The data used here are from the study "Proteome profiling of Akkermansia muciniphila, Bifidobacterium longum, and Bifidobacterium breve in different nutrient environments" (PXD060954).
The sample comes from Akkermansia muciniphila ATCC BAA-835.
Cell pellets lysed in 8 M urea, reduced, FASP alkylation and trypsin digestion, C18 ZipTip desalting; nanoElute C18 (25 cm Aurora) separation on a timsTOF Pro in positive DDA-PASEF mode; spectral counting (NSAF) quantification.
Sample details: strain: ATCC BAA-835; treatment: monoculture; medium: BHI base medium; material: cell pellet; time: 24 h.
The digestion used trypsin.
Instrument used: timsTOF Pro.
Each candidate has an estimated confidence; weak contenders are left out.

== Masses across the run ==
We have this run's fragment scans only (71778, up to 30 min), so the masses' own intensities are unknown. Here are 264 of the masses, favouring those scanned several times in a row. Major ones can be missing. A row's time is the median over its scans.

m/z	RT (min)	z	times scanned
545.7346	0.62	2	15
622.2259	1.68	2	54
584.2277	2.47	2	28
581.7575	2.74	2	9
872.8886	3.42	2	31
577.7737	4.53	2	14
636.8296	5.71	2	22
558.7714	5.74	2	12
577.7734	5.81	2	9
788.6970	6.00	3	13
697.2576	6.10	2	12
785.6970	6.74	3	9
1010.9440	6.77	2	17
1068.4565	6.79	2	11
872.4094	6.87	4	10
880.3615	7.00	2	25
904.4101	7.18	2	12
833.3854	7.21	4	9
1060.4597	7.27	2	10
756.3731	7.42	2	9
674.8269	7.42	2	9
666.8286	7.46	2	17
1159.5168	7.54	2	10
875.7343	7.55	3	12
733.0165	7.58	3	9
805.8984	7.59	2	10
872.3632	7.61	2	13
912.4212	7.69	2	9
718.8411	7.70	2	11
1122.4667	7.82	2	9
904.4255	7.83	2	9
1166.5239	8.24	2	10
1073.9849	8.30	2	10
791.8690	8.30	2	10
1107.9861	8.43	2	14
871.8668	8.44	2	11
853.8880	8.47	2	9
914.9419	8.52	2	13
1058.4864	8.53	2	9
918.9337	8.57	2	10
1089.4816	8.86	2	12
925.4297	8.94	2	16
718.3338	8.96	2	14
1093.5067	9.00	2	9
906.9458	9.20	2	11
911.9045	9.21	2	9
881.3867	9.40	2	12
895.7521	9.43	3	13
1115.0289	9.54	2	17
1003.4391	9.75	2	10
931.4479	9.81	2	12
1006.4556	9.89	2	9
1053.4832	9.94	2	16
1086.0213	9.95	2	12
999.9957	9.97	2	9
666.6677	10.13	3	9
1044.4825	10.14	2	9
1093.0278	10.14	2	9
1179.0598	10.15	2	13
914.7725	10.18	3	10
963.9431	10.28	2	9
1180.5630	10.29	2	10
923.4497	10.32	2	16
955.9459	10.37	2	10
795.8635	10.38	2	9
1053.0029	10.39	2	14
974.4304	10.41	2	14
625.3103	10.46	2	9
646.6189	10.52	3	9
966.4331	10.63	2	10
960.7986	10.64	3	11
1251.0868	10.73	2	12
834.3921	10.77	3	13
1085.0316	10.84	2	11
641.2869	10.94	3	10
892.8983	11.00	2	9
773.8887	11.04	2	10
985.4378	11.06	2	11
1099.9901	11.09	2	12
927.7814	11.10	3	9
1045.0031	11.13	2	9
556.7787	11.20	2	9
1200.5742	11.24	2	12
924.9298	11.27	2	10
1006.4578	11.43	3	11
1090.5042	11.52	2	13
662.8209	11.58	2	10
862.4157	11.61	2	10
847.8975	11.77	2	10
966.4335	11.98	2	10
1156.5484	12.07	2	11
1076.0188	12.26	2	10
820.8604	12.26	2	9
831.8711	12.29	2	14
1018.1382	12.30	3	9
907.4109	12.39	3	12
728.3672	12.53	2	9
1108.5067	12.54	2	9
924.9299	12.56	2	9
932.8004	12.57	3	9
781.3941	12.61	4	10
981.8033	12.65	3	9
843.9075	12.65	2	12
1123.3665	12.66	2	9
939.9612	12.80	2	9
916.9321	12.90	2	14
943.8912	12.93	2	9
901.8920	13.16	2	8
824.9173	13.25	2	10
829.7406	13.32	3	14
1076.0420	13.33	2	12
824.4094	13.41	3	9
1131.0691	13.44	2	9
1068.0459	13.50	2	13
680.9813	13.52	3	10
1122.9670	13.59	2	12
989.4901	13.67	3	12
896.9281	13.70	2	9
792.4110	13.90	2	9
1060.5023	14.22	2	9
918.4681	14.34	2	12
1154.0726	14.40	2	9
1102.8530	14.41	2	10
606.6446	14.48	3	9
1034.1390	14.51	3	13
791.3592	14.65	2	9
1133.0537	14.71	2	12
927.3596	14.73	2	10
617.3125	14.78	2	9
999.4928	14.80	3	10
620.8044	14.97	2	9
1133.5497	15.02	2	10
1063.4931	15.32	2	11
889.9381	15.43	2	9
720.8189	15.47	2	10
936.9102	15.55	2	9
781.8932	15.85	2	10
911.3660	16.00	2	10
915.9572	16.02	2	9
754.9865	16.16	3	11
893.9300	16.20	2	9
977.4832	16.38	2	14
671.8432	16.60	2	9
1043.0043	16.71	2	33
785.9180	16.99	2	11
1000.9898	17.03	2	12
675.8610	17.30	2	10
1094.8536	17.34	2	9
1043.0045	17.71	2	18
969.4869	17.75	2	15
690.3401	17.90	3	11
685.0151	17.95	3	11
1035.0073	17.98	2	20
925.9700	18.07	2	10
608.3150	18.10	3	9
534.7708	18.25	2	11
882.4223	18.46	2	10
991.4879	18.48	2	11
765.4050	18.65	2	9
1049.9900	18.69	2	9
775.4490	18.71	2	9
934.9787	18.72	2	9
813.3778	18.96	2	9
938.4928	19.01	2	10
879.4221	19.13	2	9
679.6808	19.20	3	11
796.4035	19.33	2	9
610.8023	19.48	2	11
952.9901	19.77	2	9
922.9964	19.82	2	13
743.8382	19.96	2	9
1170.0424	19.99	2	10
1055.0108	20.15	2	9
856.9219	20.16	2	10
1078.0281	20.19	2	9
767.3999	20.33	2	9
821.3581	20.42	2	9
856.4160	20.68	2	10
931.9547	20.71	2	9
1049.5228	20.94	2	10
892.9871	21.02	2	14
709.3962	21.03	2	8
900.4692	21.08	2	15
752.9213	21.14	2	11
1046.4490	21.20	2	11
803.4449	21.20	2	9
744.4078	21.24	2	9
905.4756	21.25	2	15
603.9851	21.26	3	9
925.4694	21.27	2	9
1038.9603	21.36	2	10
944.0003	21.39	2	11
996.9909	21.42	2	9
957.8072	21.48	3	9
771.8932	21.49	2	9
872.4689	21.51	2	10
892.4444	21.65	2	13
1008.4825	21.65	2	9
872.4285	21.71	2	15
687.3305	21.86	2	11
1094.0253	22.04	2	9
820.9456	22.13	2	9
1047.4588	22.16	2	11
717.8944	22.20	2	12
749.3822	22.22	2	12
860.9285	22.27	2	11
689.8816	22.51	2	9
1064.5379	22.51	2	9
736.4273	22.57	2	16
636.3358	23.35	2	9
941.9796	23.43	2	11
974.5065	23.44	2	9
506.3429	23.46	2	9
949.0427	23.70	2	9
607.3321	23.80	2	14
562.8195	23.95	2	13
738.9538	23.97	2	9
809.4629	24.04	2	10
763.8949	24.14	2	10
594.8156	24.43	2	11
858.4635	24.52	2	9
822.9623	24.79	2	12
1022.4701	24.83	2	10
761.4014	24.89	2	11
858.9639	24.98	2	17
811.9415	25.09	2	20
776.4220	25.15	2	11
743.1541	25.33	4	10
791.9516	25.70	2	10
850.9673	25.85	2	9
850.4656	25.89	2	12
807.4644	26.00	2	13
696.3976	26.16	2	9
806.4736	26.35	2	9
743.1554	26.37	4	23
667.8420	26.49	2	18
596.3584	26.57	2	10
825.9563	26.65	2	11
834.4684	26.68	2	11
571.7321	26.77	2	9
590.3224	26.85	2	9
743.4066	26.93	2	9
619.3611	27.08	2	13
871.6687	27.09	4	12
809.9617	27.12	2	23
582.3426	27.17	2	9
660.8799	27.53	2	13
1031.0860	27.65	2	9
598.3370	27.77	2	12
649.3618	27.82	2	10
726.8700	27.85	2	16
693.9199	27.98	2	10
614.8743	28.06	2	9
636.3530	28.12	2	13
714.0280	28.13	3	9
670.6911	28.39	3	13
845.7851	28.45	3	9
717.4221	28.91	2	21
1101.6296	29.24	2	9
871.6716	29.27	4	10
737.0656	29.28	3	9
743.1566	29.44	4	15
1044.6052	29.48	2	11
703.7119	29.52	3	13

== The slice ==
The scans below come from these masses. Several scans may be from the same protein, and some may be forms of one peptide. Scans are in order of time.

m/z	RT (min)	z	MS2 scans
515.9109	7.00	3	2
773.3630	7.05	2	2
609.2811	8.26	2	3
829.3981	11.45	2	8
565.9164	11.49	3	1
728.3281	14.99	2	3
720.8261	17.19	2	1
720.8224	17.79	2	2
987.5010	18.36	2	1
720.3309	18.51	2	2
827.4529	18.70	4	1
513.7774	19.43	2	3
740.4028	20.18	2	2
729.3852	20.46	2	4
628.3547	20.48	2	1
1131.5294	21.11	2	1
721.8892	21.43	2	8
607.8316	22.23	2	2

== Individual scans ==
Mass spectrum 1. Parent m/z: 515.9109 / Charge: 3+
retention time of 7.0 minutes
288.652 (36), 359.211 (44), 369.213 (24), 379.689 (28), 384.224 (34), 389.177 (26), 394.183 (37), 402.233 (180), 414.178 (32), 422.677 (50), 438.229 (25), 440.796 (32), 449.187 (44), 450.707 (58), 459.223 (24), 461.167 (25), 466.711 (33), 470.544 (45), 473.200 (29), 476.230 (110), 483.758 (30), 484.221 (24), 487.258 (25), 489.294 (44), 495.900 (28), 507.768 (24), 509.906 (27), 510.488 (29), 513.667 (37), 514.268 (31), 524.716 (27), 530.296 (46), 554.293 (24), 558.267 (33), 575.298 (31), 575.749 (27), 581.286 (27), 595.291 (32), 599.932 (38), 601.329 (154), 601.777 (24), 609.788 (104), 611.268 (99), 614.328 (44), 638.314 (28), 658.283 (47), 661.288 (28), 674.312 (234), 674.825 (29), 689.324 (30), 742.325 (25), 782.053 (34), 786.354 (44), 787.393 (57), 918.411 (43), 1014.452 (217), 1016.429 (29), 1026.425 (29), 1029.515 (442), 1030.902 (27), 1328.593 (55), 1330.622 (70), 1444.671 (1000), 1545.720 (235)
Fragment ions:
1444.671	y14
1545.720	precursor
674.312	y13^2
402.233	y4
601.329	y6
609.788	y12^2
787.393	y8
1328.593	b13
658.283	internal-PEGMKD
530.296	y5
384.224	y4-H2O
473.200	b9^2
1016.429	b10
581.286	y11^2
509.906	precursor-H2O^3
What it could be: {"TPEGMKDGEAQPSAK": "high, 99%"}
From: Efflux transporter, RND family, MFP subunit (Amuc_2041, B2UP80)

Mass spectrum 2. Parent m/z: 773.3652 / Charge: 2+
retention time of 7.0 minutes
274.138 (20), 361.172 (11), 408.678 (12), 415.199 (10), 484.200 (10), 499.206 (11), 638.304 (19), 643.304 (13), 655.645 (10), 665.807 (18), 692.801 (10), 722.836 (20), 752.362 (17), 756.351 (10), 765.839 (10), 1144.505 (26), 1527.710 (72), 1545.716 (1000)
Fragment ions:
1545.716	precursor
1144.505	b11
722.836	y14^2
665.807	y13-NH3^2
408.678	b8^2
What it could be: {"TPEGMKDGEAQPSAK": "low, 60%"}
From: Efflux transporter, RND family, MFP subunit (Amuc_2041, B2UP80), if the peptide is right

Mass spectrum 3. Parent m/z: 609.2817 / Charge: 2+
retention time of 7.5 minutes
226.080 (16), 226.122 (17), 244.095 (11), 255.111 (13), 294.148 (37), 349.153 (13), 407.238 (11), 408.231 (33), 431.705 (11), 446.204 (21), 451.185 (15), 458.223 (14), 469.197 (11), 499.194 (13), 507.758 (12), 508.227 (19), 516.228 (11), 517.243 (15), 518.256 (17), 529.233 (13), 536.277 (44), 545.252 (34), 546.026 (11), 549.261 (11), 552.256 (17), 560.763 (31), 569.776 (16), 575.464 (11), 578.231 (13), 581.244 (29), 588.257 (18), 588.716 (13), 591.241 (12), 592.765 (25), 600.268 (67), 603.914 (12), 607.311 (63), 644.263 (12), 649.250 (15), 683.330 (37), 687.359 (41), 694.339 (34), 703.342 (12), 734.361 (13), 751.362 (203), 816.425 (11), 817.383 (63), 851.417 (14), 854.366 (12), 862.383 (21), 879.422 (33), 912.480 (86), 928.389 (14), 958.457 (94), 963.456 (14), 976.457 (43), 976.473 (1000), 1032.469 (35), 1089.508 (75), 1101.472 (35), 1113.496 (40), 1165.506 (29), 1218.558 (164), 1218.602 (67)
Fragment ions: no ion series assigned
What it could be: unidentified

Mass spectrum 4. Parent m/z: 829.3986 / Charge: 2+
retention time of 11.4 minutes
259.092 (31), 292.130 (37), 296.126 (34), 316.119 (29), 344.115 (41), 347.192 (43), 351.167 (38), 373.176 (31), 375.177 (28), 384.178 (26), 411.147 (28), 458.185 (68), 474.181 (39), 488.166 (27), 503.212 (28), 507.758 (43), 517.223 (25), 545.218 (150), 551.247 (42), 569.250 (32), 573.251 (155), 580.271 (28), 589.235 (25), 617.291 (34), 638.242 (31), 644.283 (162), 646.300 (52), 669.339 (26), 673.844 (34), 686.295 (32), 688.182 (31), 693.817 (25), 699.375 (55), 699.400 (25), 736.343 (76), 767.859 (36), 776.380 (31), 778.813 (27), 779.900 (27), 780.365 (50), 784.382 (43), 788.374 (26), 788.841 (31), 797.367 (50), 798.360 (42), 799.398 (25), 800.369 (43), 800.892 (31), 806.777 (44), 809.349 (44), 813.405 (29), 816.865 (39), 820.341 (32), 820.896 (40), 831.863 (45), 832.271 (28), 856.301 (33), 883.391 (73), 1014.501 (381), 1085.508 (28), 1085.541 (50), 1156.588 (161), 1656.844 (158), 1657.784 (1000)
Fragment ions:
1657.784	precursor
1014.501	y10
644.283	b7
1156.588	y12
573.251	b6
736.343	y15^2
1085.541	y11
507.758	y10^2
347.192	y3
820.896	precursor-NH3^2
373.176	b4
What it could be: {"VSGEEAAPAAEEAVAEK": "fairly high, 90%"}
From: Large ribosomal subunit protein bL25 (rplY, B2UL21)

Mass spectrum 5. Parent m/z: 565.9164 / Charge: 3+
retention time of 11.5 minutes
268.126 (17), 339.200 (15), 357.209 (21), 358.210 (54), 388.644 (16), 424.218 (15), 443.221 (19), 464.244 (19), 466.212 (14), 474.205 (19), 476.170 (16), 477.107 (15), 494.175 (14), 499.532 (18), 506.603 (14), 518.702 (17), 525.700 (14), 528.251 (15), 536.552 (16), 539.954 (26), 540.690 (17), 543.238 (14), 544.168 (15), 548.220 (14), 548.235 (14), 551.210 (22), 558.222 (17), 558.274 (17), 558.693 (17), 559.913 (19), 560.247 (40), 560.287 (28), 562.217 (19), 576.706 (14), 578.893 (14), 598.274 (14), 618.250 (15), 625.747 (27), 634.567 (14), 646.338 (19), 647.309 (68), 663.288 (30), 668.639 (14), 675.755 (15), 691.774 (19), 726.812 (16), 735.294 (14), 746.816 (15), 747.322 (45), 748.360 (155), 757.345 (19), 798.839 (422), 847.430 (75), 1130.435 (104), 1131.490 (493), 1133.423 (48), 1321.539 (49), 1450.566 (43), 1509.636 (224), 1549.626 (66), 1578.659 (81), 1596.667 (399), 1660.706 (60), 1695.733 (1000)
Fragment ions: no ion series assigned
What it could be: unknown

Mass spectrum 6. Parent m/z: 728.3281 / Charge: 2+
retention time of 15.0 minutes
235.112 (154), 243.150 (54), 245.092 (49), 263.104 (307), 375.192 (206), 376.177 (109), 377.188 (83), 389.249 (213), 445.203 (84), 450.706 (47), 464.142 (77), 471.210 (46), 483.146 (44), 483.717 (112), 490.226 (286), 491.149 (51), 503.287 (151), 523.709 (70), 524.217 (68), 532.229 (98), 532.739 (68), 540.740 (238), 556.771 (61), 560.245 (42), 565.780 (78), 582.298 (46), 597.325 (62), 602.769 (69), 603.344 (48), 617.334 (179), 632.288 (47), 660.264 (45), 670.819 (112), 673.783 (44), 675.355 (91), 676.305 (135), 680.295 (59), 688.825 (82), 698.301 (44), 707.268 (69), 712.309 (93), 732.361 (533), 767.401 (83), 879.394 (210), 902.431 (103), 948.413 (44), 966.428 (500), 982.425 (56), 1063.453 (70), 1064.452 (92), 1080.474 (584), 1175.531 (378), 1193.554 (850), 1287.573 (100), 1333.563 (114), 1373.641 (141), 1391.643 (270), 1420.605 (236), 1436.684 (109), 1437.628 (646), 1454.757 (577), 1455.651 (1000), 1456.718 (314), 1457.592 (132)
Fragment ions:
1455.651	precursor
1193.554	y10
1080.474	y9
732.361	y6
966.428	y8
263.104	b2
490.226	b4
540.740	y9^2
389.249	y3
879.394	y7
617.334	y5
503.287	y4
483.717	y8^2
670.819	y11^2
902.431	y8-CH4SO
532.229	y9-NH3^2
1064.452	y9-NH3 isotope
464.142	internal-NSM(ox)D
1063.453	y9-NH3
707.268	b6-NH3
245.092	b2-H2O
948.413	y8-H2O
What it could be: {"DFLNSM(ox)DNNLTR": "high, 99%"}
From: Efflux transporter, RND family, MFP subunit (Amuc_2041, B2UP80)

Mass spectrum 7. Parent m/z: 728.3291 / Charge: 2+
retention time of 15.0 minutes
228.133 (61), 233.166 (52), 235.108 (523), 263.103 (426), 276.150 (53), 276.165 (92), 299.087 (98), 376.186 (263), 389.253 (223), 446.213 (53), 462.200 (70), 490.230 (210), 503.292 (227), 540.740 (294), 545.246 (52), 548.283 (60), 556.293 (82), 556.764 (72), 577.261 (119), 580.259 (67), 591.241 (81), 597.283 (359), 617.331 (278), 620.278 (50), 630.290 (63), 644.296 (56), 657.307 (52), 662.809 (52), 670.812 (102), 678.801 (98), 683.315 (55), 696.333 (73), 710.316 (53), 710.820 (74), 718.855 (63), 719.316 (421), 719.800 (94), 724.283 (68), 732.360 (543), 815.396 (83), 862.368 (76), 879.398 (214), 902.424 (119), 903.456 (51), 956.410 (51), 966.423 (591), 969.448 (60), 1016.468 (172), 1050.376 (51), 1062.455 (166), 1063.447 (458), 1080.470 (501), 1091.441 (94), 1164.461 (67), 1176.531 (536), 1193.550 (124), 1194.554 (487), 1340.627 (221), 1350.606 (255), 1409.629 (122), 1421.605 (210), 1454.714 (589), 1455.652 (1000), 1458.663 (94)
The same precursor as scan 6 and at about the same time. Shared peaks include that scan's y5, y6, y7, y8, y9, y9^2, y10 and y11^2.
Fragment ions:
1455.652	precursor
966.423	y8
732.360	y6
1176.531	y10-NH3
235.108	a2
1080.470	y9
1063.447	y9-NH3
263.103	b2
719.316	precursor-H2O^2
597.283	y10^2
540.740	y9^2
617.331	y5
376.186	b3
503.292	y4
389.253	y3
1340.627	y11
879.398	y7
490.230	b4
1016.468	y9-CH4SO
1062.455	y9-H2O
1193.550	y10
577.261	b5
670.812	y11^2
276.165	y2
815.396	y7-CH4SO
862.368	y7-NH3
696.333	precursor-CH4SO^2
462.200	internal-LNSM(ox)
724.283	b6
228.133	internal-LN
1050.376	b9-NH3
What it could be: {"DFLNSM(ox)DNNLTR": "high, 99%"}
From: Efflux transporter, RND family, MFP subunit (Amuc_2041, B2UP80)

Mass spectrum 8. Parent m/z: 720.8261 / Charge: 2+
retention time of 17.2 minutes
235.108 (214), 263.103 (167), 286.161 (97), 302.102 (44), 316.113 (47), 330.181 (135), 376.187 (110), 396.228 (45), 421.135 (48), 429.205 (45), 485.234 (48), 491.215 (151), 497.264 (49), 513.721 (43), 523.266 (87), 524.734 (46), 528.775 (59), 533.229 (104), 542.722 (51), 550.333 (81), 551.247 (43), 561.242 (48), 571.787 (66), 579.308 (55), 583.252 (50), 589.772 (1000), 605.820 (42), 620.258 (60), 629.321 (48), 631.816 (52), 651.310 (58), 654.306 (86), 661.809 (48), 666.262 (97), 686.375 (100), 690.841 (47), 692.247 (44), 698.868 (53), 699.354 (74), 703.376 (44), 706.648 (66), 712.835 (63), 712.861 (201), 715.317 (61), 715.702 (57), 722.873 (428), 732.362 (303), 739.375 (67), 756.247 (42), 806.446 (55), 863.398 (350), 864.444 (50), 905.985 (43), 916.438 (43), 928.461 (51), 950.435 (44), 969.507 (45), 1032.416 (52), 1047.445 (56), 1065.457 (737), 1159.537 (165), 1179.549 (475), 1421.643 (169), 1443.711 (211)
Relative to scan 6, the neutral mass is about 15.00 Da lighter. The peaks in common include scan 6's b2 and y6. Shifted by that mass, divided by the ion's charge: that scan's y9 to 1065.457, y9^2 to 533.229.
Fragment ions:
589.772	y10^2
1065.457	y9
863.398	y7
732.362	y6
235.108	a2
263.103	b2
491.215	b4
376.187	b3
533.229	y9^2
654.306	y11-H2O^2
1047.445	y9-H2O
950.435	y8
692.247	b6-NH3
What it could be: {"DFLN(deam)SMDNNLTR": "low, 60%"}
From: Efflux transporter, RND family, MFP subunit (Amuc_2041, B2UP80), if the peptide is right

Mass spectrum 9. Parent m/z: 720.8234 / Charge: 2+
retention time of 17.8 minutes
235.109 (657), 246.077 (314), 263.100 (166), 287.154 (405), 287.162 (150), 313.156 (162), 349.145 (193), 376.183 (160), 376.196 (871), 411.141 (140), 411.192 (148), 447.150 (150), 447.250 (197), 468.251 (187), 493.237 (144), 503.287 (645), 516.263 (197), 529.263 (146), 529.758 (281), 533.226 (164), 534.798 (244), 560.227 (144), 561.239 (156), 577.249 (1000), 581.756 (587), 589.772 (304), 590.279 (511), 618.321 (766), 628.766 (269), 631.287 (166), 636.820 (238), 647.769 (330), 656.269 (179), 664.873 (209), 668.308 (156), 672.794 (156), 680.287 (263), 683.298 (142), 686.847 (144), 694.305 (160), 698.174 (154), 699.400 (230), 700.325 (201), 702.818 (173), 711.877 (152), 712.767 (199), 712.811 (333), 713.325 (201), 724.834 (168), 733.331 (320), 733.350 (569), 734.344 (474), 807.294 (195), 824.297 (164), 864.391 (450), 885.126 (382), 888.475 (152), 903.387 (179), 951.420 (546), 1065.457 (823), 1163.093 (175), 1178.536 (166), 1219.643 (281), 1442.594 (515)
Relative to scan 6, the neutral mass is about 15.01 Da lighter. The peaks in common include that scan's b2 and y4. Shifted by that mass, divided by the ion's charge: scan 6's y7 to 864.391, y8 to 951.420, y9 to 1065.457, y9^2 to 533.226, y10 to 1178.536.
Fragment ions:
577.249	b5
1065.457	y9
618.321	y5
235.109	a2
503.287	y4
733.350	y6
951.420	y8
864.391	y7
589.772	y10^2
263.100	b2
1178.536	y10
533.226	y9^2
376.183	b3
560.227	b5-NH3
What it could be: {"DFLNSMDN(deam)NLTR": "fairly high, 95%"}
From: Efflux transporter, RND family, MFP subunit (Amuc_2041, B2UP80)

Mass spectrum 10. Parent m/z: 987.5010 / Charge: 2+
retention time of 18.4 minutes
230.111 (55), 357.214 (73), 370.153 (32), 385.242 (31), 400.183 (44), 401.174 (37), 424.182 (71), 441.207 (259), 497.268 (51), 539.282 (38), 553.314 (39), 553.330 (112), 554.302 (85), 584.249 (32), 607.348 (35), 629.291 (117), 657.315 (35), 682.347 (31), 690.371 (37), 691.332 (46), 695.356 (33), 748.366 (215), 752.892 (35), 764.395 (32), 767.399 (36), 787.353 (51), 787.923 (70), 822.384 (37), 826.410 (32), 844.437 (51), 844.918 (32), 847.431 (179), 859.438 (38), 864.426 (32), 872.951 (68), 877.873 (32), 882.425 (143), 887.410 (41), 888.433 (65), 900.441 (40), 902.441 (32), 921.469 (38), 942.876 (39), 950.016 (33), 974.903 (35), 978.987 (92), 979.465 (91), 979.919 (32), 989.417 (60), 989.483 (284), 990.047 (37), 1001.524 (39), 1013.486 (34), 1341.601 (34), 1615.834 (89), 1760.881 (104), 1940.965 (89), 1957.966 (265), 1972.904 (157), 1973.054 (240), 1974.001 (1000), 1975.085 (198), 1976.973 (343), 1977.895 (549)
Fragment ions:
1974.001	precursor
441.207	y4
748.366	y7
847.431	y8
882.425	b9-H2O
629.291	b6
1760.881	y17
978.987	precursor-NH3^2
554.302	y5
424.182	y4-NH3
787.923	y15^2
872.951	b17^2
230.111	y2
787.353	b8
400.183	b4
900.441	b9
921.469	b18^2
767.399	b15^2
864.426	b17-NH3^2
What it could be: {"NVDAQTGTINIVGHIPNPN": "high, 99%"}
From: Efflux transporter, RND family, MFP subunit (Amuc_2041, B2UP80)

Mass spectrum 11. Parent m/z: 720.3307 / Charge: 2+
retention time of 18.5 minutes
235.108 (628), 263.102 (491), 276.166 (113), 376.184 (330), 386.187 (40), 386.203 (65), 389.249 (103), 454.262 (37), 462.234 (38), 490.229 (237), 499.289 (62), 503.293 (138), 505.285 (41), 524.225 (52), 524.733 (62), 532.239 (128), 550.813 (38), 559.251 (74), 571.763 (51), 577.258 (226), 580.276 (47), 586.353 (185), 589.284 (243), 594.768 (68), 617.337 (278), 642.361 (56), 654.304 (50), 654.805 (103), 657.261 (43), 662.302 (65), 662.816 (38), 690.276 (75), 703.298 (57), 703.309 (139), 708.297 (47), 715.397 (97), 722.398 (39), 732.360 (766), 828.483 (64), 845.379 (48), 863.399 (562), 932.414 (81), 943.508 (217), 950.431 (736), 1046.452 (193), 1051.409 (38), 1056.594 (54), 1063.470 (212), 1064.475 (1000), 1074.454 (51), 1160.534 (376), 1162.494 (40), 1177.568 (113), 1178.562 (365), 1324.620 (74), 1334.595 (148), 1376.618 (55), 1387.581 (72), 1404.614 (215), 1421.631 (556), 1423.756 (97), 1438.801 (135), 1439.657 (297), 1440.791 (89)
Relative to scan 9, the neutral mass is about 0.99 Da lighter. Recurring here: scan 9's b2, b3, b5 and y4. Moved by the same mass: scan 9's y5 to 617.337, y6 to 732.360, y7 to 863.399, y8 to 950.431, y9 to 1064.475.
Fragment ions:
1064.475	y9
732.360	y6
950.431	y8
235.108	a2
863.399	y7
263.102	b2
1160.534	y10-NH3
376.184	b3
1439.657	precursor
617.337	y5
589.284	y10^2
490.229	b4
577.258	b5
1046.452	y9-H2O
503.293	y4
1177.568	y10
276.166	y2
389.249	y3
932.414	y8-H2O
559.251	b5-H2O
1324.620	y11
524.225	y9-NH3^2
654.304	y11-NH3^2
845.379	y7-H2O
708.297	b6
580.276	y10-H2O^2
462.234	a4
662.816	y11^2
1051.409	b9
What it could be: {"DFLNSMDNNLTR": "high, 99%"}
From: Efflux transporter, RND family, MFP subunit (Amuc_2041, B2UP80)

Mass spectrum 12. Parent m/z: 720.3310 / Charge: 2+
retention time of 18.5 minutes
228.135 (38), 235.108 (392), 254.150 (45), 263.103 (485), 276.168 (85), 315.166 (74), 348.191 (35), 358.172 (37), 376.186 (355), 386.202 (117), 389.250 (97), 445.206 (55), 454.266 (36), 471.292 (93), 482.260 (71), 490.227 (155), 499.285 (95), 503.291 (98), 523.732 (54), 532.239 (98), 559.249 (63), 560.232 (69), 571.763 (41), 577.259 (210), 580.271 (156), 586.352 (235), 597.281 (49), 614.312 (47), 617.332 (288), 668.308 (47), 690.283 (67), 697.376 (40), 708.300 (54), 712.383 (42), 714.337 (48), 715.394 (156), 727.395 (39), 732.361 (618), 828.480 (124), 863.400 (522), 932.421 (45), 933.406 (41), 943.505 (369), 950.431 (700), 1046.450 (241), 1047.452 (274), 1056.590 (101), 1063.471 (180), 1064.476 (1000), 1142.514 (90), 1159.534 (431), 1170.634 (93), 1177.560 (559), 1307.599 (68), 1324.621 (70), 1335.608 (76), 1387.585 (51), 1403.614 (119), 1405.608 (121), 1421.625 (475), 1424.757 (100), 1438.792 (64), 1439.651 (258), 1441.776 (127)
Same precursor as scan 11 and at about the same time. The peaks in common include scan 11's y4, y5, y6, y7, y8, y9, y10 and y11.
Fragment ions:
1064.476	y9
950.431	y8
732.361	y6
1177.560	y10
863.400	y7
263.103	b2
235.108	a2
376.186	b3
617.332	y5
1047.452	y9-NH3
1439.651	precursor
577.259	b5
580.271	y10-H2O^2
490.227	b4
503.291	y4
389.250	y3
276.168	y2
315.166	internal-LNS
1324.621	y11
560.232	b5-NH3
1307.599	y11-NH3
690.283	b6-H2O
559.249	b5-H2O
708.300	b6
523.732	y9-H2O^2
932.421	y8-H2O
933.406	y8-NH3
228.135	internal-LN
358.172	b3-H2O
348.191	a3
What it could be: {"DFLNSMDNNLTR": "high, 99%"}
From: Efflux transporter, RND family, MFP subunit (Amuc_2041, B2UP80)

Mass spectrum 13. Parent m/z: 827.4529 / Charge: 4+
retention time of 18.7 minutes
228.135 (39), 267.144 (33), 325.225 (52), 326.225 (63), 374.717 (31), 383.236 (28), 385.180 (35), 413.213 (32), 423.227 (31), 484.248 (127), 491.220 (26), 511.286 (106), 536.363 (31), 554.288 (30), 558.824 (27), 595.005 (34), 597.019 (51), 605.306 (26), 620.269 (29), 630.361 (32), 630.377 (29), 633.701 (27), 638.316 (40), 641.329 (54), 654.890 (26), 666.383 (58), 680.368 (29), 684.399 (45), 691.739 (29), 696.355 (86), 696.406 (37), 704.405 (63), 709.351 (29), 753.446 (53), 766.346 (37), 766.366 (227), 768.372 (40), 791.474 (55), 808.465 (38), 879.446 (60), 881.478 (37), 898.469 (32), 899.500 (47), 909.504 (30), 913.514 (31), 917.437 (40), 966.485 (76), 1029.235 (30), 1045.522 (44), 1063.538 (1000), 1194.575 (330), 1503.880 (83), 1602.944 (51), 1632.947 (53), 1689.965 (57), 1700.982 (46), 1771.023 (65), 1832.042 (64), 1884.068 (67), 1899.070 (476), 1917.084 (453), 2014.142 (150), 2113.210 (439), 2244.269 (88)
Fragment ions:
1063.538	y10
1899.070	b18-H2O
1917.084	b18
2113.210	b20
1194.575	y11
766.366	y7
2014.142	b19
484.248	b5
511.286	internal-PVVSQ
2244.269	b21
1503.880	b14
966.485	y9
1771.023	b17-H2O
879.446	y8
325.225	internal-PVK
1602.944	b15
597.019	b17^3
1045.522	y10-H2O
638.316	y5
228.135	b2
808.465	b8
696.406	internal-PLPYKP
385.180	internal-QGQA
267.144	b3-H2O
413.213	b4
423.227	y3
554.288	internal-PSIGAQ
909.504	y25^3
680.368	b7
709.351	y6
What it could be: {"VQGQAPVKPLPYKPVVSQPVMPSIGAQSFEK": "high, 99%"}
From: Efflux transporter, RND family, MFP subunit (Amuc_2041, B2UP80)

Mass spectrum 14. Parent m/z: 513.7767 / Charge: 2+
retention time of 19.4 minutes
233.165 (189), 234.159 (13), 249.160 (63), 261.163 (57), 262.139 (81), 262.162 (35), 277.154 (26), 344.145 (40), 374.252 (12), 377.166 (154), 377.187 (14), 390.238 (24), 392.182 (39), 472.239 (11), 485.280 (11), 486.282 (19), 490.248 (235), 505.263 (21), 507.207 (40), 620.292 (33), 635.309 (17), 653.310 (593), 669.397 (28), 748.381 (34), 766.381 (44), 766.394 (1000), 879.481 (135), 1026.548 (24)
Fragment ions:
766.394	y6
653.310	y5
490.248	y4
233.165	a2
377.166	y3
879.481	y7
262.139	y2
249.160	internal-IY-CO
261.163	b2
344.145	internal-LDD
507.207	internal-YLDD
392.182	internal-YLD
748.381	y6-H2O
277.154	internal-IY
390.238	internal-IIY
1026.548	precursor
505.263	precursor-NH3^2
635.309	y5-H2O
472.239	y4-H2O
What it could be: {"FIIYLDDK": "high, 99%"}
From: Efflux transporter, RND family, MFP subunit (Amuc_2041, B2UP80)

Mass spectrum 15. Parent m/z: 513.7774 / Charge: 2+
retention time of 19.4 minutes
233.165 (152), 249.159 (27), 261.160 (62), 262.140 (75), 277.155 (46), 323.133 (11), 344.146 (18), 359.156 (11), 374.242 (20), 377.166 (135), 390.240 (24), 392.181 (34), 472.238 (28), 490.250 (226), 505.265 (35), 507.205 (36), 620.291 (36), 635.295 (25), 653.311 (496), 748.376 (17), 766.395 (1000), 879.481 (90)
Same precursor as scan 14 and at about the same time. The peaks in common include that scan's b2, y2, y3, y4, y5, y6 and y7.
Fragment ions:
766.395	y6
653.311	y5
490.250	y4
233.165	a2
377.166	y3
879.481	y7
262.140	y2
261.160	b2
277.155	internal-IY
507.205	internal-YLDD
505.265	precursor-NH3^2
392.181	internal-YLD
472.238	y4-H2O
249.159	internal-IY-CO
635.295	y5-H2O
390.240	internal-IIY
374.242	b3
344.146	internal-LDD
748.376	y6-H2O
359.156	y3-H2O
What it could be: {"FIIYLDDK": "high, 99%"}
From: Efflux transporter, RND family, MFP subunit (Amuc_2041, B2UP80)

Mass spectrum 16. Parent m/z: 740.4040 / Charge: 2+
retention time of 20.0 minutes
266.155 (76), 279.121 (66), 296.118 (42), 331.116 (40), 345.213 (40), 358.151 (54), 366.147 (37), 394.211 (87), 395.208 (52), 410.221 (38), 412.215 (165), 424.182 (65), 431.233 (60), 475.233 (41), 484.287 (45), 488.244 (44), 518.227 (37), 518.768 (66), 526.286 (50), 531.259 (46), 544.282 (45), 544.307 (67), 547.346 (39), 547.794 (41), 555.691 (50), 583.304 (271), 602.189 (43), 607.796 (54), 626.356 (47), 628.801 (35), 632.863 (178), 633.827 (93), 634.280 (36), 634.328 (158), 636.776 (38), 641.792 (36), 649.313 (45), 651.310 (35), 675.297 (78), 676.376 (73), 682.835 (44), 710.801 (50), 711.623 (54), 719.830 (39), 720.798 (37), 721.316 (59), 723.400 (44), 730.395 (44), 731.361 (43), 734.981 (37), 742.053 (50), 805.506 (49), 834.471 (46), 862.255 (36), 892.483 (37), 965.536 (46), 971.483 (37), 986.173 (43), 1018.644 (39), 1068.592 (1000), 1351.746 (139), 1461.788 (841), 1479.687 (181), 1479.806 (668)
Fragment ions:
1068.592	y9
1479.806	precursor
632.863	y11^2
412.215	b4
1351.746	y12
394.211	b4-H2O
676.376	y12^2
431.233	y4
526.286	y9-NH3^2
484.287	internal-LWIA
730.395	y6
296.118	b3-NH3
What it could be: {"QSPVPQLWIAGQR": "fairly high, 90%"}
From: AB hydrolase-1 domain-containing protein (Amuc_1017, B2UQV8)

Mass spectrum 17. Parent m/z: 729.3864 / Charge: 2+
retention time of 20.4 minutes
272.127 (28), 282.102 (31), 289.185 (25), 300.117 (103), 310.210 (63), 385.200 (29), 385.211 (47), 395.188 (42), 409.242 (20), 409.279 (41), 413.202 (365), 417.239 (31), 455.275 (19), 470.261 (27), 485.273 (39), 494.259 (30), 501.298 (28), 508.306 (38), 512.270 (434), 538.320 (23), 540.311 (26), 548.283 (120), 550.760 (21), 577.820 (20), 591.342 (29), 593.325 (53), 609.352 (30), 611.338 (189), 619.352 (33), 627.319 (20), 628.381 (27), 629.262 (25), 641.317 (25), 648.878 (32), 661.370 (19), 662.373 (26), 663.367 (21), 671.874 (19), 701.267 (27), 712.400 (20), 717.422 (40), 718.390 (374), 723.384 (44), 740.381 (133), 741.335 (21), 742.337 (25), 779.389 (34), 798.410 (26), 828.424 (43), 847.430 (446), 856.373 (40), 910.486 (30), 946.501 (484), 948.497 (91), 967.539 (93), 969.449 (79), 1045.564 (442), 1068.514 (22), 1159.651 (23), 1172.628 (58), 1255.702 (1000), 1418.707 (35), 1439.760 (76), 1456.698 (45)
Fragment ions:
1255.702	y12
946.501	y9
847.430	y8
1045.564	y10
512.270	b5
718.390	y7
413.202	b4
611.338	b6
740.381	b7
548.283	y5
300.117	b3
310.210	internal-PIV
593.325	b6-H2O
395.188	b4-H2O
409.279	internal-PIVV
779.389	b8-H2O
619.352	y12-H2O^2
417.239	y4
494.259	b5-H2O
910.486	b9
272.127	a3
289.185	y3
538.320	internal-PIVVE
663.367	y13-NH3^2
661.370	y6
671.874	y13^2
What it could be: {"DSPIVVEGIMQAAK": "high, 99%"}
From: Efflux transporter, RND family, MFP subunit (Amuc_2041, B2UP80)

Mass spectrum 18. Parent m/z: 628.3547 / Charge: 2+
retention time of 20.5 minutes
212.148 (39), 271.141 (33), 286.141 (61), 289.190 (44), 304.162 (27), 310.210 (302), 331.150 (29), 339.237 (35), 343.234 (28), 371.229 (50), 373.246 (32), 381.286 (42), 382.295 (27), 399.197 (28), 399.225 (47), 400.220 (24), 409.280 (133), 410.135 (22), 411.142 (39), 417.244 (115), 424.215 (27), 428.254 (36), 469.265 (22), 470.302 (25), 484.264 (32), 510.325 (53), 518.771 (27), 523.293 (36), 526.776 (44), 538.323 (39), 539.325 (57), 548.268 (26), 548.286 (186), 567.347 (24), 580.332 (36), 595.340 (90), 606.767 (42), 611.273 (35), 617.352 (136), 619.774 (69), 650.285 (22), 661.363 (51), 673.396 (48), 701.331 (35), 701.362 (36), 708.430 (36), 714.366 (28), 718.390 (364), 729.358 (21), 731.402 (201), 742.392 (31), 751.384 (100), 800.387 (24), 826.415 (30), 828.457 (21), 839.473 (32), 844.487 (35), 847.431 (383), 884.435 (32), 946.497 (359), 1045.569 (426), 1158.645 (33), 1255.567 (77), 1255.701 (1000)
Relative to scan 17, the neutral mass is about 202.06 Da lighter. The peaks in common include that scan's y3, y4, y5, y6, y7, y8, y9 and y10. Moved by the same mass: that scan's b5 to 310.210 (b3 here), b6 to 409.280 (b4 here), b7 to 538.323 (b5 here), b9 to 708.430 (b7 here).
Fragment ions:
1255.701	precursor
1045.569	y10
847.431	y8
718.390	y7
946.497	y9
310.210	b3
548.286	y5
409.280	b4
417.244	y4
595.340	b6
286.141	internal-VEG
510.325	a5
661.363	y6
399.225	internal-VEGI
289.190	y3
381.286	a4
538.323	b5
523.293	y10^2
708.430	b7
701.362	y7-NH3
271.141	internal-QAA
1158.645	y11
839.473	b8
424.215	y8^2
400.220	y4-NH3
567.347	a6
What it could be: {"PIVVEGIMQAAK": "high, 99%"}
From: Efflux transporter, RND family, MFP subunit (Amuc_2041, B2UP80)

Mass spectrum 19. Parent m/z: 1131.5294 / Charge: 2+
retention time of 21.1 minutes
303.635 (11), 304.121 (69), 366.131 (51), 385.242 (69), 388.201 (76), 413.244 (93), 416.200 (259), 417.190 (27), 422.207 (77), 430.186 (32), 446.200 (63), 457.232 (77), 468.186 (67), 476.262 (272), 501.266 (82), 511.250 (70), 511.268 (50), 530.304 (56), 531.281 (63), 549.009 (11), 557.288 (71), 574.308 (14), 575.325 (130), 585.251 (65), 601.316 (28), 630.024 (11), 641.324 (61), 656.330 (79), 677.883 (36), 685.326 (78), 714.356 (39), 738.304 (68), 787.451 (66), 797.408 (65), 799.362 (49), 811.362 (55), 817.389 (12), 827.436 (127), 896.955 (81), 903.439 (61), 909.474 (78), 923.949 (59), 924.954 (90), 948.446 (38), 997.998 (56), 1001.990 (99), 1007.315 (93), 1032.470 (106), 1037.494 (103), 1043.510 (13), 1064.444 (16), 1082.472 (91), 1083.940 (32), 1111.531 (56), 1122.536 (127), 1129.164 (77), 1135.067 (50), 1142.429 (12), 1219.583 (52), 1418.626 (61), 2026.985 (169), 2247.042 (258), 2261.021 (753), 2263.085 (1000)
Fragment ions: no ion series assigned
What it could be: unassigned

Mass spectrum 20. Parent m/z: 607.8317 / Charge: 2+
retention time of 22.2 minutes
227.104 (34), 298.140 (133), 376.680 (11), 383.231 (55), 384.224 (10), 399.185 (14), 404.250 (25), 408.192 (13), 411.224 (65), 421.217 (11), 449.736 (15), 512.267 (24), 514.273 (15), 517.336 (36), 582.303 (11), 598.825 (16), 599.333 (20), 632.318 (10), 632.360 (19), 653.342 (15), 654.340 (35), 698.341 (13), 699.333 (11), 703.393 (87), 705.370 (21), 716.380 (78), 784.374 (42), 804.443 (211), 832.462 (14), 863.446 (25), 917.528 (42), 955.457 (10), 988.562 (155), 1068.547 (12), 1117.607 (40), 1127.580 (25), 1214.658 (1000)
Fragment ions:
1214.658	precursor
804.443	y8
988.562	y10
298.140	b3
703.393	y7
411.224	b4
383.231	a4
917.528	y9
1117.607	y11
517.336	y5
227.104	b2
404.250	y4
512.267	b5
599.333	precursor-NH3^2
632.360	y6
598.825	precursor-H2O^2
698.341	b7
1068.547	b11
955.457	b10
What it could be: {"PEAITADISGLK": "high, 99%"}
From: Large ribosomal subunit protein bL25 (rplY, B2UL21)

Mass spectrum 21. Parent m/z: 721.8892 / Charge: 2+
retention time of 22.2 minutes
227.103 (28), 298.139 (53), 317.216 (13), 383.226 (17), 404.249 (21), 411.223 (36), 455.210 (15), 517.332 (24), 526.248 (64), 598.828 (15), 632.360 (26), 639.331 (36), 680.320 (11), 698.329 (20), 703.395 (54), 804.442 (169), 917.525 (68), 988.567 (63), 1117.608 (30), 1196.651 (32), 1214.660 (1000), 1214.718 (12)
Compared with scan 20, the neutral mass is about 228.12 Da heavier. Recurring here: scan 20's y4, y5, y6, y7, y8, y9, y10 and y11. Shifted by that mass: scan 20's b2 to 455.210 (b4 here), b3 to 526.248 (b5 here), b4 to 639.331 (b6 here).
Fragment ions:
1214.660	y12
804.442	y8
917.525	y9
526.248	b5
988.567	y10
703.395	y7
298.139	internal-PEA
639.331	b6
411.223	internal-LPEA
1196.651	y12-H2O
1117.608	y11
227.103	internal-PE
632.360	y6
517.332	y5
404.249	y4
598.828	y12-H2O^2
455.210	b4
317.216	y3
What it could be: {"DLPEAITADISGLK": "high, 99%"}
From: Large ribosomal subunit protein bL25 (rplY, B2UL21)

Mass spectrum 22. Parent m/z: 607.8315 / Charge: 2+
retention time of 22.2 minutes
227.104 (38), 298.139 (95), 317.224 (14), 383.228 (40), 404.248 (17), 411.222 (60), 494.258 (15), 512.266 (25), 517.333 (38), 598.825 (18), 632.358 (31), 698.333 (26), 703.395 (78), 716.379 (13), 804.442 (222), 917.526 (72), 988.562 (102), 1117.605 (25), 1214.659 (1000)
The same precursor as scan 20 and at about the same time. Shared peaks include scan 20's y4, y5, y6, y7, y8, y9, y10 and y11.
Fragment ions:
1214.659	precursor
804.442	y8
988.562	y10
298.139	b3
703.395	y7
917.526	y9
411.222	b4
383.228	a4
227.104	b2
517.333	y5
632.358	y6
698.333	b7
512.266	b5
1117.605	y11
598.825	precursor-H2O^2
404.248	y4
494.258	b5-H2O
What it could be: {"PEAITADISGLK": "high, 99%"}
From: Large ribosomal subunit protein bL25 (rplY, B2UL21)

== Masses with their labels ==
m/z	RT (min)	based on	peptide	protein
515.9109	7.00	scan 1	TPEGMKDGEAQPSAK	Efflux transporter, RND family, MFP subunit (B2UP80)
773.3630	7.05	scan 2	TPEGMKDGEAQPSAK (uncertain)	Efflux transporter, RND family, MFP subunit (B2UP80), if the peptide is right
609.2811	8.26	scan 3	unassigned	-
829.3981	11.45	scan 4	VSGEEAAPAAEEAVAEK	rplY
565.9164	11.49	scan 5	unassigned	-
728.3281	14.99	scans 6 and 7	DFLNSM(ox)DNNLTR	Efflux transporter, RND family, MFP subunit (B2UP80)
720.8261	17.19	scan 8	DFLN(deam)SMDNNLTR (uncertain)	Efflux transporter, RND family, MFP subunit (B2UP80), if the peptide is right
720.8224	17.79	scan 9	DFLNSMDN(deam)NLTR	Efflux transporter, RND family, MFP subunit (B2UP80)
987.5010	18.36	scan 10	NVDAQTGTINIVGHIPNPN	Efflux transporter, RND family, MFP subunit (B2UP80)
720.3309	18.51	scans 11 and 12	DFLNSMDNNLTR	Efflux transporter, RND family, MFP subunit (B2UP80)
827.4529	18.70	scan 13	VQGQAPVKPLPYKPVVSQPVMPSIGAQSFEK	Efflux transporter, RND family, MFP subunit (B2UP80)
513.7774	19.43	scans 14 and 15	FIIYLDDK	Efflux transporter, RND family, MFP subunit (B2UP80)
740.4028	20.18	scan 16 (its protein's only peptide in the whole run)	QSPVPQLWIAGQR	AB hydrolase-1 domain-containing protein (B2UQV8) (rests on one peptide)
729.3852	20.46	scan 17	DSPIVVEGIMQAAK	Efflux transporter, RND family, MFP subunit (B2UP80)
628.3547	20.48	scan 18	PIVVEGIMQAAK	Efflux transporter, RND family, MFP subunit (B2UP80)
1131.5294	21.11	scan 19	unassigned	-
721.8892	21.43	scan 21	DLPEAITADISGLK	rplY
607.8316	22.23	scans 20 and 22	PEAITADISGLK	rplY

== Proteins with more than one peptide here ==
- Scans 1, 6, 7, 9, 10, 11, 12, 13, 14, 15, 17 and 18: 7 peptides of Efflux transporter, RND family, MFP subunit (Amuc_2041, B2UP80). These scans cover residues 224-235, 263-281, 318-325, 358-402 and 405-419 of its 419 residues. Scans 2 and 8 may belong here too.
- Scans 4, 20, 21 and 22: 3 peptides of Large ribosomal subunit protein bL25 (rplY, B2UL21). These scans cover residues 138-151 and 185-201 of its 201 residues.